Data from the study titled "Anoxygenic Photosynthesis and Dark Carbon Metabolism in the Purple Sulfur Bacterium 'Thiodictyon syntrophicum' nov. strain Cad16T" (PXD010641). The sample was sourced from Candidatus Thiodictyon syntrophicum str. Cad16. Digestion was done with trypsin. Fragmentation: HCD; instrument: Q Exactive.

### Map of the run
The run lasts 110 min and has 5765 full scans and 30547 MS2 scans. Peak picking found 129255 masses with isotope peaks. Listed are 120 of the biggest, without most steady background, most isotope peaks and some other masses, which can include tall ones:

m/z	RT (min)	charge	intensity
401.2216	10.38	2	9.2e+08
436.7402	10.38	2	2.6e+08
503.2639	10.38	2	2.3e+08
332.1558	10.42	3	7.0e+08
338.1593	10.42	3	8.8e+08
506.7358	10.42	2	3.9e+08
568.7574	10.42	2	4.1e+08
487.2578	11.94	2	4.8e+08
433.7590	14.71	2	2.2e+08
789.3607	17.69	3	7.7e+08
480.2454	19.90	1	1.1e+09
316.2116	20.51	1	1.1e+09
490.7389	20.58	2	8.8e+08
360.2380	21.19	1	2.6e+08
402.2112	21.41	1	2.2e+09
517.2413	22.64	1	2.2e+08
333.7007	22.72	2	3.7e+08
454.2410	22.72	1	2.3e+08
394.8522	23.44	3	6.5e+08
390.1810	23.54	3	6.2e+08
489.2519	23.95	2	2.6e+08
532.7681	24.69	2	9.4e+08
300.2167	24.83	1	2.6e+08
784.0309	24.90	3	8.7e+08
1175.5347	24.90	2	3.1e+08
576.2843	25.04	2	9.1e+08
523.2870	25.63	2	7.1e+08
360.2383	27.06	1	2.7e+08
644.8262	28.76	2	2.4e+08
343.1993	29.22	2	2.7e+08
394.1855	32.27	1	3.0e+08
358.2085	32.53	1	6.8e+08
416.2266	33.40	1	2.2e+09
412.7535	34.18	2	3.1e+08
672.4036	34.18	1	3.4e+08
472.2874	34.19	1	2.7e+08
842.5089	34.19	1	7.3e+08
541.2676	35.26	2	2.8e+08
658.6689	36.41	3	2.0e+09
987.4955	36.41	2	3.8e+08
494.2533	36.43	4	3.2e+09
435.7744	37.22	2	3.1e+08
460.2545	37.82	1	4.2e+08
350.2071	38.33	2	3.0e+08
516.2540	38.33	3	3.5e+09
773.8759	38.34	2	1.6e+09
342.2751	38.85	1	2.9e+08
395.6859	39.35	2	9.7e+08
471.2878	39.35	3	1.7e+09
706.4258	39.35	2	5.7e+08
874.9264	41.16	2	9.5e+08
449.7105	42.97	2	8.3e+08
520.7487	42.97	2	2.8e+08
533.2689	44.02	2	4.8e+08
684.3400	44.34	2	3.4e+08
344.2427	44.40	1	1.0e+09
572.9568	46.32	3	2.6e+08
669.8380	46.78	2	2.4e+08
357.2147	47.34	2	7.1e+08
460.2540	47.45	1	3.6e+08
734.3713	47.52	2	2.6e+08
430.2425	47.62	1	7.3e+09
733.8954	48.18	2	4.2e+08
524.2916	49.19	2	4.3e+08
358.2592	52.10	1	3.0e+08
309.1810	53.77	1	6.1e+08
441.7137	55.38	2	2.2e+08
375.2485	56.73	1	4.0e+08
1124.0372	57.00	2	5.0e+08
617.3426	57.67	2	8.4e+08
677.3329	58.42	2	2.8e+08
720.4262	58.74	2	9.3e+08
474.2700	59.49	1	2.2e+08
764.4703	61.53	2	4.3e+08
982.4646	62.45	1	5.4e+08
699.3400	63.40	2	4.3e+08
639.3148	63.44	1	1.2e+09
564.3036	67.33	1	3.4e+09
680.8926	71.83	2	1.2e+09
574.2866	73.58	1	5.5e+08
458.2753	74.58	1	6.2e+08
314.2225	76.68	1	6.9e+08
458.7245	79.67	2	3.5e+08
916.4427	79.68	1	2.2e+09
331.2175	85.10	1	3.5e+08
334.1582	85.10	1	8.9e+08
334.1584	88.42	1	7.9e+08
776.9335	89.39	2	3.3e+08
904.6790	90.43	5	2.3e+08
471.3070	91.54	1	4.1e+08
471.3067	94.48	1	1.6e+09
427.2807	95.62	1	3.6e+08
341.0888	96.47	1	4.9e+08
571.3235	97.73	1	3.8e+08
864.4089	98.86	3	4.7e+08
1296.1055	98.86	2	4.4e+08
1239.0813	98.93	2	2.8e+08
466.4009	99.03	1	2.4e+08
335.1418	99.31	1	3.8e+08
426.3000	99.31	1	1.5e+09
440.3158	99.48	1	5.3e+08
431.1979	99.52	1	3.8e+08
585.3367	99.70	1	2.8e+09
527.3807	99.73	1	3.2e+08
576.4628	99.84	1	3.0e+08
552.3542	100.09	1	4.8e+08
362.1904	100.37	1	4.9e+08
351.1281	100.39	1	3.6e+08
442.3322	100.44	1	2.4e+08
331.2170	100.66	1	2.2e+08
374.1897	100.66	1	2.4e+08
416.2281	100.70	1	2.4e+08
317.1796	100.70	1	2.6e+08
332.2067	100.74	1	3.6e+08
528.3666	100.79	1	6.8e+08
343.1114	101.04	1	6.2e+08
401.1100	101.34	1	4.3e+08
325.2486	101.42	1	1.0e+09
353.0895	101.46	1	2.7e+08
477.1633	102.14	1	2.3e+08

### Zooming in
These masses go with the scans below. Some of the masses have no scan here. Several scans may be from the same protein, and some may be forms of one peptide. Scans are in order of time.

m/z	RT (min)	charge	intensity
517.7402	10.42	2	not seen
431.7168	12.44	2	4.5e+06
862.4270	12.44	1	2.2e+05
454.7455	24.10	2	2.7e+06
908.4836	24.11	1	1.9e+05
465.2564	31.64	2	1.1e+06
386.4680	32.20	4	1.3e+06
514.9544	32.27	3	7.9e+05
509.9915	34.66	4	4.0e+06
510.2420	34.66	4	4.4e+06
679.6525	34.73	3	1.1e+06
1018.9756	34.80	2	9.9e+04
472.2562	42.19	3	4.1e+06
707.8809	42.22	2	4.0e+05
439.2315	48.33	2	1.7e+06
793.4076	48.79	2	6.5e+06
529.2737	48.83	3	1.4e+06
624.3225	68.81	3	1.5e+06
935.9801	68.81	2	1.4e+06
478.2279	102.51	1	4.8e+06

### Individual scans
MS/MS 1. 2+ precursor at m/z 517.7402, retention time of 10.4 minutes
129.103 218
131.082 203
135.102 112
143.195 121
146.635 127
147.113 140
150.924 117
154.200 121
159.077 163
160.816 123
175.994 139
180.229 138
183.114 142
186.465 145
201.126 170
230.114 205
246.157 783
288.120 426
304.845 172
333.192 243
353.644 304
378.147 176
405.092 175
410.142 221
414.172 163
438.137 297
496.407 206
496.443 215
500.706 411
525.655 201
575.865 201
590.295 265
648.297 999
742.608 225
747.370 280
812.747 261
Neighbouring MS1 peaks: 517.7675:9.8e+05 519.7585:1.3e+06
Best hit: SAEVAESDAR (confidence 65%) or other (confidence 35%)
From: Uncharacterized protein (THSYN_15130, A0A2K8U968, Candidatus Thiodictyon), if the peptide is right
Ion assignments:
131.08,a2
159.08,b2
246.16,y2
288.12,b3
648.30,y6
747.37,y7

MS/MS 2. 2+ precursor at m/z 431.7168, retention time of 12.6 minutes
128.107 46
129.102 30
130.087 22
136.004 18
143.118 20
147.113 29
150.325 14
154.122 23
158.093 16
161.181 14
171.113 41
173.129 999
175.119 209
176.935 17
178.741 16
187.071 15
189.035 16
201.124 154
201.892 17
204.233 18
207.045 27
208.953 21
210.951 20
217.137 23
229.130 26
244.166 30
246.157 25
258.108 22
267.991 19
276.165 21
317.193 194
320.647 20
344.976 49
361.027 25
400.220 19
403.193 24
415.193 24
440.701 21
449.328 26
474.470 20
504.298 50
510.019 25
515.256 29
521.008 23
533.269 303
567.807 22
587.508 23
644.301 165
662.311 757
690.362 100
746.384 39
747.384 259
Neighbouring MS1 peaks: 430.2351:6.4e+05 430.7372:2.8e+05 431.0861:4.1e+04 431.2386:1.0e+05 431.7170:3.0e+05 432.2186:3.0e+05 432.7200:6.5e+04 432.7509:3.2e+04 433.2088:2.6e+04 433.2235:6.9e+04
Best hit: SIETDAAR (confidence 99%)
From: Uncharacterized protein (THSYN_15130, A0A2K8U968, Candidatus Thiodictyon)
Ion assignments:
158.09,y1-NH3
173.13,a2
175.12,y1
187.07,internal-DA
201.12,b2
229.13,y2-NH3
246.16,y2
258.11,internal-DAA
317.19,y3
415.19,y4-NH3
515.26,y5-H2O
533.27,y5
644.30,y6-H2O
662.31,y6

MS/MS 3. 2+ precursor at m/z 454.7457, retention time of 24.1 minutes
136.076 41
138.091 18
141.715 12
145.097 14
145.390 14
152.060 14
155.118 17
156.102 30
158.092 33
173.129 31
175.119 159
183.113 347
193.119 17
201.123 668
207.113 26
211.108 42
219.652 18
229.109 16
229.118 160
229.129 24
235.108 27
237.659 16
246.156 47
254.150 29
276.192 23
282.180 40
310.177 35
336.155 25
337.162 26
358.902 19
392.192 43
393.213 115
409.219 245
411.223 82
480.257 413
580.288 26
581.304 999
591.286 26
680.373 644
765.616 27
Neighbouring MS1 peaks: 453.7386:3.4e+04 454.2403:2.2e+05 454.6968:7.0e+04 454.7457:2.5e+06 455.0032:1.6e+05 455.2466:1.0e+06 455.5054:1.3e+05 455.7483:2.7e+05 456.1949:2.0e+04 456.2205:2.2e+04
Best hit: EVVTAYAR (confidence 99%)
From: Small ribosomal subunit protein uS15 (rpsO, A0A2K8U6G8, Candidatus Thiodictyon)
Ion assignments:
136.08,immonium Y
158.09,y1-NH3
175.12,y1
201.12,a2
207.11,internal-AY-CO
211.11,b2-H2O
229.12,b2
229.13,y2-NH3
235.11,internal-AY
246.16,y2
310.18,b3-H2O
336.16,internal-TAY
392.19,y3-NH3
409.22,y3
411.22,b4-H2O
480.26,y4
581.30,y5
680.37,y6

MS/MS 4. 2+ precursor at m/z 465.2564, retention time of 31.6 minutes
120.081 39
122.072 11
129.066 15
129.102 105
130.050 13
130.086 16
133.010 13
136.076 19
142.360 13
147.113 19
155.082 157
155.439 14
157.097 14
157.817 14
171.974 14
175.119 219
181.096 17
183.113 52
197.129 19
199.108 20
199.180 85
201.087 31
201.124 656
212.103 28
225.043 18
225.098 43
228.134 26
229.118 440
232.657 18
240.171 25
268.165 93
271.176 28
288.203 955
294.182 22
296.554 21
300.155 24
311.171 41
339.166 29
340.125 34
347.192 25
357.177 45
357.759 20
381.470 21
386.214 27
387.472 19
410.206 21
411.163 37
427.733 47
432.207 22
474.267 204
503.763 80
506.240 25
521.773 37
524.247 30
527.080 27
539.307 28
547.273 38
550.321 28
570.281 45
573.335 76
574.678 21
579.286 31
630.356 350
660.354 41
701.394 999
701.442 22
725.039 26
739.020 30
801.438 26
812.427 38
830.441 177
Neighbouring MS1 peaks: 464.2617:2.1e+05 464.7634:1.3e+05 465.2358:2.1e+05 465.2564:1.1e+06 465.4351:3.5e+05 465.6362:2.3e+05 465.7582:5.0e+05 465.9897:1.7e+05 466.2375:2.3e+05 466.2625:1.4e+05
Best hit: VEAGVADLR (confidence 99%)
From: General stress protein CsbD (THSYN_29615, A0A2K8UHU7, Candidatus Thiodictyon)
Ion assignments:
129.07,internal-AG
129.10,internal-GV-CO
157.10,internal-GV
175.12,y1
201.09,internal-EA
201.12,a2
228.13,internal-AGV
229.12,b2
271.18,y2-NH3
288.20,y2
300.16,b3
339.17,b4-H2O
357.18,b4
474.27,y4
573.34,y5
630.36,y6
701.39,y7
812.43,y8-H2O
830.44,y8

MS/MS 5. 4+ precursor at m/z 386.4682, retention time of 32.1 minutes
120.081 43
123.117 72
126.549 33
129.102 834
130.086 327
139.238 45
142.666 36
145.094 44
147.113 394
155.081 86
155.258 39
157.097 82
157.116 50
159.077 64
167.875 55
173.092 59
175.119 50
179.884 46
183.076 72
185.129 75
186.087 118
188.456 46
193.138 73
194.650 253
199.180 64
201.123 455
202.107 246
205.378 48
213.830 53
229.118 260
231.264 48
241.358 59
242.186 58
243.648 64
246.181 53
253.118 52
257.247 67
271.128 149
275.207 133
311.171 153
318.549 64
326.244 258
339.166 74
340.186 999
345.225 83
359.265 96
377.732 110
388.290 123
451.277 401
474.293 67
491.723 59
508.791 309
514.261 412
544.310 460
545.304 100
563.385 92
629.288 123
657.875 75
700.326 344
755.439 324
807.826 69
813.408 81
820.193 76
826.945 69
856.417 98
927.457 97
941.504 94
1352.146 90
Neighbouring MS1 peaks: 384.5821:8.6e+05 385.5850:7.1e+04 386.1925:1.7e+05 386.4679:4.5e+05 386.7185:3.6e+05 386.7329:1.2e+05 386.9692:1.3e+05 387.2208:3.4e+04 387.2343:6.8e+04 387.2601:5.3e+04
Best hit: VEAGVADLREDIKK (confidence 99%)
From: General stress protein CsbD (THSYN_29615, A0A2K8UHU7, Candidatus Thiodictyon)
Ion assignments:
129.10,y1-H2O
130.09,y1-NH3
147.11,y1
194.65,y3++
201.12,a2
229.12,b2
243.65,y4-NH3++
275.21,y2
339.17,b4-H2O
388.29,y3
451.28,y7++
508.79,y8++
514.26,internal-DLRE
544.31,y9++
657.88,y12++

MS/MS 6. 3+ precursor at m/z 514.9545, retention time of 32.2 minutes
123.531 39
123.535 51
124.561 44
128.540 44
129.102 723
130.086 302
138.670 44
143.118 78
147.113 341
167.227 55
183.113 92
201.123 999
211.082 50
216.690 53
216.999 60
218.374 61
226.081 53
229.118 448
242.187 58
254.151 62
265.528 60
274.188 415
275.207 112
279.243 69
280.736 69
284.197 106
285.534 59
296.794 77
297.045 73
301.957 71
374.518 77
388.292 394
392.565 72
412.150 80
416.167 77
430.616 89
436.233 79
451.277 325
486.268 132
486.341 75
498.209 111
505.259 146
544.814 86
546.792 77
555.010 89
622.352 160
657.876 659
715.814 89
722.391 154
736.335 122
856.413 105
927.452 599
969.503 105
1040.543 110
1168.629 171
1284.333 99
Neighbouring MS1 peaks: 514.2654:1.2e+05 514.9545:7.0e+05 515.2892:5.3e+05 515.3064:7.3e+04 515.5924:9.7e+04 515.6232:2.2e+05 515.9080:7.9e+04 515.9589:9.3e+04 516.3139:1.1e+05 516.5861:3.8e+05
Same neutral mass as scan 5, at another charge and at about the same time. Shared peaks include scan 5's b2, y1, y2, y3, y7++ and y12++.
Best hit: VEAGVADLREDIKK (confidence 99%)
From: General stress protein CsbD (THSYN_29615, A0A2K8UHU7, Candidatus Thiodictyon)
Ion assignments:
129.10,y1-H2O
130.09,y1-NH3
147.11,y1
201.12,a2
229.12,b2
242.19,internal-IK
275.21,y2
388.29,y3
451.28,y7++
622.35,y11++
657.88,y12++
722.39,y13++
1040.54,b10

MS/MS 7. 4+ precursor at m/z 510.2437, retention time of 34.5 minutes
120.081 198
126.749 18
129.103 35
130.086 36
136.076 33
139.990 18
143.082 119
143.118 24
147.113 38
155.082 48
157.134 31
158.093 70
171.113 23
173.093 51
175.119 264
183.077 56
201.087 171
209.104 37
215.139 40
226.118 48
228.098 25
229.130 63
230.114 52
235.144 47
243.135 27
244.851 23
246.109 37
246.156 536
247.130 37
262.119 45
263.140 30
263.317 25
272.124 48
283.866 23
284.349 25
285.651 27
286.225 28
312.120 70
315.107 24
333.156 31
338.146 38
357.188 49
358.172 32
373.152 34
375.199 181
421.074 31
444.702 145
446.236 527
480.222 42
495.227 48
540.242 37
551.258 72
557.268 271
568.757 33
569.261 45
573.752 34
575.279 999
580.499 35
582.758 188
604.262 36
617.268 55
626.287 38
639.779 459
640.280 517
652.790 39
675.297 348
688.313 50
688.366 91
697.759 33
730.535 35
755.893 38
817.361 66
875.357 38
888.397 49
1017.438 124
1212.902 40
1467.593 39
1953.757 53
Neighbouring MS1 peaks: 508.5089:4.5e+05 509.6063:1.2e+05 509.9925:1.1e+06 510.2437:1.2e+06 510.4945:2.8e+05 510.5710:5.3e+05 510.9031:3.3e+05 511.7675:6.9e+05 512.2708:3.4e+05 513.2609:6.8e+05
Best hit: AAEAHAHEAEFNALEAEAR isolated at M+1 (confidence 99%)
From: Uncharacterized protein (THSYN_15130, A0A2K8U968, Candidatus Thiodictyon)
Ion assignments:
120.08,immonium F
143.08,b2
158.09,y1-NH3
173.09,internal-AE-CO
175.12,y1
183.08,internal-AE-H2O
201.09,internal-AE
209.10,internal-AH
215.14,internal-LE-CO
229.13,y2-NH3
230.11,b7+++
243.14,internal-LE
246.16,y2
262.12,internal-FN
272.12,b3
333.16,internal-FNA
338.15,internal-EAH
357.19,y3-H2O
358.17,y3-NH3
375.20,y3
444.70,b9++
446.24,y4
480.22,b5
551.26,b6
557.27,y5-H2O
573.75,b11-H2O++
575.28,y5
582.76,b11++
639.78,b12++
640.28,b12++ M+1
675.30,b13++
688.31,b7
688.37,y6
817.36,b8
888.40,b9
1017.44,b10

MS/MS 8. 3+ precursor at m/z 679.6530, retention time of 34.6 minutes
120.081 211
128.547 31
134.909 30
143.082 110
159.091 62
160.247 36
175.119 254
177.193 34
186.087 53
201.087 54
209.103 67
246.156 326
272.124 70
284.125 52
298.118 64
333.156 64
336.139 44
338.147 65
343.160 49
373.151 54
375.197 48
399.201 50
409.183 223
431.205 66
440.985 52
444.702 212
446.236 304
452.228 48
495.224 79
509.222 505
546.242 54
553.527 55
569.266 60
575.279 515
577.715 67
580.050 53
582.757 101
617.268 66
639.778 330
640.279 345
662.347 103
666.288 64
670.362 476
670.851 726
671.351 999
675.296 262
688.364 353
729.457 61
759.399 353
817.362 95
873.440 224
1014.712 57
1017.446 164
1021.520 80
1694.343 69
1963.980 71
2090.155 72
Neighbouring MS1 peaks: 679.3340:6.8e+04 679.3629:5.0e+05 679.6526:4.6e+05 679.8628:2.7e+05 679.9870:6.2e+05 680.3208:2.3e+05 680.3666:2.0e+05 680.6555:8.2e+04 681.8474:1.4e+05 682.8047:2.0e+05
Best hit: AAEAHAHEAEFNALEAEAR (confidence 99%)
From: Uncharacterized protein (THSYN_15130, A0A2K8U968, Candidatus Thiodictyon)
Ion assignments:
120.08,immonium F
143.08,b2
175.12,y1
186.09,internal-NA
201.09,internal-AE
209.10,internal-AH
246.16,y2
272.12,b3
333.16,internal-FNA
338.15,internal-EAH
343.16,b4
375.20,y3
409.18,b8++
444.70,b9++
446.24,y4
509.22,b10++
575.28,y5
582.76,b11++
639.78,b12++
640.28,b12++ M+1
666.29,b13-H2O++
675.30,b13++
688.36,y6
759.40,y7
817.36,b8
873.44,y8
1017.45,b10

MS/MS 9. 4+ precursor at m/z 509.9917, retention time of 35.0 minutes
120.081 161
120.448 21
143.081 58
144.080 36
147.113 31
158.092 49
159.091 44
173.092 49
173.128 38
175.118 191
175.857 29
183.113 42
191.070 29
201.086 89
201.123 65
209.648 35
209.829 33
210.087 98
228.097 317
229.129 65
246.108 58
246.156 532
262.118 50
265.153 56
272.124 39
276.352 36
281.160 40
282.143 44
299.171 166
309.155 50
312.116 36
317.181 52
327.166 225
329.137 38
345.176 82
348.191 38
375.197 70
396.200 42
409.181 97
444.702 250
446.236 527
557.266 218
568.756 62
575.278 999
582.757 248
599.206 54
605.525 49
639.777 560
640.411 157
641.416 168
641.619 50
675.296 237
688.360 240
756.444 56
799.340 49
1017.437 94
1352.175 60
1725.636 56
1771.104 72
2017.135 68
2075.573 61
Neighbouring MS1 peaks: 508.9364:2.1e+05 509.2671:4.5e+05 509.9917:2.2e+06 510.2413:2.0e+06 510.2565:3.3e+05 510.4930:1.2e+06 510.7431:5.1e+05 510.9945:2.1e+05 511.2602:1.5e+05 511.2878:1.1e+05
Same neutral mass as scan 8, at another charge and at about the same time. The peaks in common include that scan's b12++, b13++, y1, y2, y3, y4, y5 and y6.
Best hit: AAEAHAHEAEFNALEAEAR (confidence 99%)
From: Uncharacterized protein (THSYN_15130, A0A2K8U968, Candidatus Thiodictyon)
Ion assignments:
120.08,immonium F
143.08,b2
158.09,y1-NH3
173.09,internal-AE-CO
175.12,y1
201.09,internal-AE
229.13,y2-NH3
246.16,y2
262.12,internal-FN
272.12,b3
299.17,internal-NAL
375.20,y3
409.18,b8++
444.70,b9++
446.24,y4
557.27,y5-H2O
575.28,y5
582.76,b11++
639.78,b12++
675.30,b13++
688.36,y6
799.34,b8-H2O
1017.44,b10

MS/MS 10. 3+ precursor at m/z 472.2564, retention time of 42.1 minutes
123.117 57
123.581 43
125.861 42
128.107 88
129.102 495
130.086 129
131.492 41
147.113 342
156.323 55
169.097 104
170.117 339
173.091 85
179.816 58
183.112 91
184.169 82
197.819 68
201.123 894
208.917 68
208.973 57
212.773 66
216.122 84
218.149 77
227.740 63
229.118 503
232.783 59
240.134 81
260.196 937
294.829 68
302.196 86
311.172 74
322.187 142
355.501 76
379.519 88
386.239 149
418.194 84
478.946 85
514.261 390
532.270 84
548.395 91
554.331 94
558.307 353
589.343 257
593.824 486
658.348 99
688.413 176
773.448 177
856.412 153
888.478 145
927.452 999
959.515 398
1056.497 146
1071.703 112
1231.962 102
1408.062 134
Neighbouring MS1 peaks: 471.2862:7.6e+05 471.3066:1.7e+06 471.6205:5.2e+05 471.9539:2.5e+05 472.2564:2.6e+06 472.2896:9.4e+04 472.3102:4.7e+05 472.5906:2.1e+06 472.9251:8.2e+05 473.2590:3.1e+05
Against scan 6, the neutral mass is about 128.09 Da lighter. Recurring here: that scan's b2 and y1. Shifted by that mass, divided by the ion's charge: that scan's y3 to 260.20 (y2 here), y11++ to 558.31 (y10++ here), y12++ to 593.82 (y11++ here), y13++ to 658.35 (y12++ here).
Best hit: VEAGVADLREDIK (confidence 99%)
From: General stress protein CsbD (THSYN_29615, A0A2K8UHU7, Candidatus Thiodictyon)
Ion assignments:
129.10,y1-H2O
130.09,y1-NH3
147.11,y1
201.12,a2
229.12,b2
260.20,y2
514.26,internal-DLRE
558.31,y10++
593.82,y11++
658.35,y12++
773.45,y6
888.48,y7
959.52,y8
Likely also present: LHAPVAVVAPAPAAK (3+, m/z 471.29): y2 218.15, b3 322.19, y4 386.24, y6 554.33, b6 589.34, b7 688.41

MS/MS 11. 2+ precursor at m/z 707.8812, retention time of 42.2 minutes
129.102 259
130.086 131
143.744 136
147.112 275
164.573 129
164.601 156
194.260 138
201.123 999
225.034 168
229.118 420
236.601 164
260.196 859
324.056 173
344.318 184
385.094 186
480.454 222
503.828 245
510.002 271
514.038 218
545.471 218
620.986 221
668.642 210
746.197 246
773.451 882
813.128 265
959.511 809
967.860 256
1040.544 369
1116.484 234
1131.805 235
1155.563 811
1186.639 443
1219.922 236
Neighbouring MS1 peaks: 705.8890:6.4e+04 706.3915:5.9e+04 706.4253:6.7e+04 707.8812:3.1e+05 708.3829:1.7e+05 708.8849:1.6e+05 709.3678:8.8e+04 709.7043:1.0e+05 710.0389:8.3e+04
The same neutral mass as scan 10, in a different charge state and at about the same time. The peaks in common include scan 10's b2, y1, y2, y6 and y8.
Best hit: VEAGVADLREDIK (confidence 99%)
From: General stress protein CsbD (THSYN_29615, A0A2K8UHU7, Candidatus Thiodictyon)
Ion assignments:
129.10,y1-H2O
130.09,y1-NH3
147.11,y1
201.12,a2
229.12,b2
260.20,y2
773.45,y6
959.51,y8
1040.54,b10
1155.56,b11
1186.64,y11

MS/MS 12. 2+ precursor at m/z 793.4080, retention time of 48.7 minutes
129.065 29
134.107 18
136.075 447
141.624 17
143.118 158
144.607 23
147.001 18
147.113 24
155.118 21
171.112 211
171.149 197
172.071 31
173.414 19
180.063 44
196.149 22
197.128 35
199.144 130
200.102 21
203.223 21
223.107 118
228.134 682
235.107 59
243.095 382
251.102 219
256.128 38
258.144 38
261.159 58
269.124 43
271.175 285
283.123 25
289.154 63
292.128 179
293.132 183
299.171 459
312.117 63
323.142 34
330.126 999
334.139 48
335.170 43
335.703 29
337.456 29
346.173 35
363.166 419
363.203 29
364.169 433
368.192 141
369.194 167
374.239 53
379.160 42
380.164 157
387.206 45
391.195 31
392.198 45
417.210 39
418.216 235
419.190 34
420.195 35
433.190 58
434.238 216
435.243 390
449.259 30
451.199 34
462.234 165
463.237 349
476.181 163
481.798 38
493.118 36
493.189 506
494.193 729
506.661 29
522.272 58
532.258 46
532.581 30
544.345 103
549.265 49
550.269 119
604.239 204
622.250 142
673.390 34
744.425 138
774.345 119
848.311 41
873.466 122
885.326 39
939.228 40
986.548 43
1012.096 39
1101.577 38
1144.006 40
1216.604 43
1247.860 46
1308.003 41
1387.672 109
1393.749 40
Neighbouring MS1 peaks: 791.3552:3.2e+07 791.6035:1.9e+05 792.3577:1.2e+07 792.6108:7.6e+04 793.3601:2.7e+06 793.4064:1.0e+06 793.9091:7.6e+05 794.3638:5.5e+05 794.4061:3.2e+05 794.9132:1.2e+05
Best hit: VVGNDDLEAEGIVQK (confidence 90%)
From: General stress protein CsbD (THSYN_29615, A0A2K8UHU7, Candidatus Thiodictyon)
Ion assignments:
147.11,y1
171.15,a2
199.14,b2
258.14,y2-NH3
374.24,y3
544.35,y5
673.39,y6
744.43,y7
873.47,y8
986.55,y9
1101.58,y10
1216.60,y11
1387.67,y13

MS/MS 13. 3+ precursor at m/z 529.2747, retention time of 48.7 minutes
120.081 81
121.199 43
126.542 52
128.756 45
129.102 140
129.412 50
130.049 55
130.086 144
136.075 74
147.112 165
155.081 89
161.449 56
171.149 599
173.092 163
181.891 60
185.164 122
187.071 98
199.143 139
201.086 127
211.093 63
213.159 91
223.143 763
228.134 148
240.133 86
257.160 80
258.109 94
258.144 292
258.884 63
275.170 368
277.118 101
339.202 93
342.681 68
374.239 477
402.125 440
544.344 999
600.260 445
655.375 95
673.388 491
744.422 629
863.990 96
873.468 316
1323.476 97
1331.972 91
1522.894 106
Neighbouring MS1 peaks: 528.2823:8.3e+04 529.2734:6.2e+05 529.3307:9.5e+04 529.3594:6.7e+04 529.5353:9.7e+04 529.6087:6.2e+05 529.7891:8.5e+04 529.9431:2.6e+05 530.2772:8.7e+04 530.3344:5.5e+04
Same neutral mass as scan 12, in a different charge state and at about the same time. Shared peaks include scan 12's b2, y1, y3, y5, y6, y7 and y8.
Best hit: VVGNDDLEAEGIVQK (confidence 99%)
From: General stress protein CsbD (THSYN_29615, A0A2K8UHU7, Candidatus Thiodictyon)
Ion assignments:
129.10,y1-H2O
130.09,y1-NH3
147.11,y1
171.15,a2
173.09,internal-EA-CO
185.16,internal-IV-CO
187.07,internal-EG
199.14,b2
201.09,internal-EA
213.16,internal-IV
228.13,internal-VQ
257.16,y2-H2O
258.11,internal-AEG
258.14,y2-NH3
275.17,y2
374.24,y3
402.13,internal-GNDD
544.34,y5
600.26,b6
655.38,y6-H2O
673.39,y6
744.42,y7
873.47,y8

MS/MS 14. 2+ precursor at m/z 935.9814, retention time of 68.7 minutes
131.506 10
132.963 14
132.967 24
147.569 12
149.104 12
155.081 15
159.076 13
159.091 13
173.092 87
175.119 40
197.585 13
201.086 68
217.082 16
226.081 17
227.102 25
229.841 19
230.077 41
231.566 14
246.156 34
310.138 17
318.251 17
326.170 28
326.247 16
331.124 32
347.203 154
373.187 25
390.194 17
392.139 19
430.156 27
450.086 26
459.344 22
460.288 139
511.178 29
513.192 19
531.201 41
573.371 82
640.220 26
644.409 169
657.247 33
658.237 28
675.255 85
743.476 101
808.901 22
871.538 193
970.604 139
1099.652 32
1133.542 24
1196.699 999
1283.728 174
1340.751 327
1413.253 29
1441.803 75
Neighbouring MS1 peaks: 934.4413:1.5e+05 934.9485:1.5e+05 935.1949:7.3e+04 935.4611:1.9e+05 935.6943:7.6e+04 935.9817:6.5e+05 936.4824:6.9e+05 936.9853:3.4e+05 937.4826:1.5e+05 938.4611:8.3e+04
Best hit: AENDTGSPEVQVALLTAR (confidence 99%)
From: Small ribosomal subunit protein uS15 (rpsO, A0A2K8U6G8, Candidatus Thiodictyon)
Ion assignments:
159.08,internal-TG
173.09,a2
175.12,y1
201.09,b2
217.08,internal-DT
227.10,internal-PE
230.08,internal-ND
246.16,y2
326.17,internal-PEV
331.12,internal-NDT
347.20,y3
430.16,b4
460.29,y4
513.19,b5-H2O
531.20,b5
573.37,y5
644.41,y6
657.25,b7-H2O
658.24,b7-NH3
675.26,b7
743.48,y7
871.54,y8
970.60,y9
1099.65,y10
1196.70,y11
1283.73,y12
1340.75,y13
1441.80,y14

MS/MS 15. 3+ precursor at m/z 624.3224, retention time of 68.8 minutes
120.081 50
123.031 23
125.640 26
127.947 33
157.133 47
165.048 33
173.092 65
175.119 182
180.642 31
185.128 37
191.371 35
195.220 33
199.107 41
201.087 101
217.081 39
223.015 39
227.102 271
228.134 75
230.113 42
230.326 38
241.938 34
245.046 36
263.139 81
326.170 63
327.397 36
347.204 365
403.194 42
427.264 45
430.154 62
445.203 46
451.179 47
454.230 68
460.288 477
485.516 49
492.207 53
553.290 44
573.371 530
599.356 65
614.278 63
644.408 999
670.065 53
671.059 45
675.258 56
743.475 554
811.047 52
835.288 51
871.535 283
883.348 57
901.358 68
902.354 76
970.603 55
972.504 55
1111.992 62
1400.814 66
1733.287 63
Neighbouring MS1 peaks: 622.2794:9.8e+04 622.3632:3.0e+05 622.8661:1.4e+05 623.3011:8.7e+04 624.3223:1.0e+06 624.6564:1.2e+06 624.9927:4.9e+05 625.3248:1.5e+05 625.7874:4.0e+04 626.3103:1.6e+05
Same neutral mass as scan 14, in a different charge state and at about the same time. Recurring here: scan 14's y1, y3, y4, y5, y6, y7, y8 and y9.
Best hit: AENDTGSPEVQVALLTAR (confidence 99%)
From: Small ribosomal subunit protein uS15 (rpsO, A0A2K8U6G8, Candidatus Thiodictyon)
Ion assignments:
157.13,internal-AL-CO
173.09,a2
175.12,y1
185.13,internal-AL
199.11,internal-PE-CO
201.09,b2
217.08,internal-DT
227.10,internal-PE
228.13,internal-VQ
326.17,internal-PEV
347.20,y3
427.26,y8-H2O++
430.15,b4
454.23,internal-PEVQ
460.29,y4
573.37,y5
644.41,y6
675.26,b7
743.48,y7
871.54,y8
883.35,b9-H2O
901.36,b9
902.35,b9 M+1
970.60,y9

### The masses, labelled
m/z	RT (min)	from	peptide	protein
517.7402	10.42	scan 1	SAEVAESDAR (uncertain)	Uncharacterized protein (A0A2K8U968), if the peptide is right
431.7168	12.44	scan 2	SIETDAAR	Uncharacterized protein (A0A2K8U968)
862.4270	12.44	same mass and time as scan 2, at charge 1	SIETDAAR	Uncharacterized protein (A0A2K8U968)
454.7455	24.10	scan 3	EVVTAYAR	rpsO
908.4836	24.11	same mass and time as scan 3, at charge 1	EVVTAYAR	rpsO
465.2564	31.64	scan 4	VEAGVADLR	General stress protein CsbD (A0A2K8UHU7)
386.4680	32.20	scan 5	VEAGVADLREDIKK	General stress protein CsbD (A0A2K8UHU7)
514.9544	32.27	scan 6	VEAGVADLREDIKK	General stress protein CsbD (A0A2K8UHU7)
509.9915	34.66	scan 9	AAEAHAHEAEFNALEAEAR	Uncharacterized protein (A0A2K8U968)
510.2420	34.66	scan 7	AAEAHAHEAEFNALEAEAR isolated at M+1	Uncharacterized protein (A0A2K8U968)
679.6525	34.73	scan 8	AAEAHAHEAEFNALEAEAR	Uncharacterized protein (A0A2K8U968)
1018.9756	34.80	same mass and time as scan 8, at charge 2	AAEAHAHEAEFNALEAEAR	Uncharacterized protein (A0A2K8U968)
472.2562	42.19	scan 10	VEAGVADLREDIK	General stress protein CsbD (A0A2K8UHU7)
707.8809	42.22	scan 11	VEAGVADLREDIK	General stress protein CsbD (A0A2K8UHU7)
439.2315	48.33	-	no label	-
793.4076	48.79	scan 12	VVGNDDLEAEGIVQK	General stress protein CsbD (A0A2K8UHU7)
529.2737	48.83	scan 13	VVGNDDLEAEGIVQK	General stress protein CsbD (A0A2K8UHU7)
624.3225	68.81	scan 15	AENDTGSPEVQVALLTAR	rpsO
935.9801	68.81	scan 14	AENDTGSPEVQVALLTAR	rpsO
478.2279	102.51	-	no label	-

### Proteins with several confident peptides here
- Scans 2, 7, 8 and 9: 2 peptides of Uncharacterized protein (THSYN_15130, A0A2K8U968, Candidatus Thiodictyon). These scans cover residues 2-9 and 21-39 of its 61 residues. Scan 1 may belong here too.
- Scans 3, 14 and 15: 2 peptides of Small ribosomal subunit protein uS15 (rpsO, A0A2K8U6G8, Candidatus Thiodictyon). These scans cover residues 10-35 of its 89 residues.
- Scans 4, 5, 6, 10, 11, 12 and 13: 4 peptides of General stress protein CsbD (THSYN_29615, A0A2K8UHU7, Candidatus Thiodictyon). These scans cover residues 24-38 and 43-56 of its 58 residues.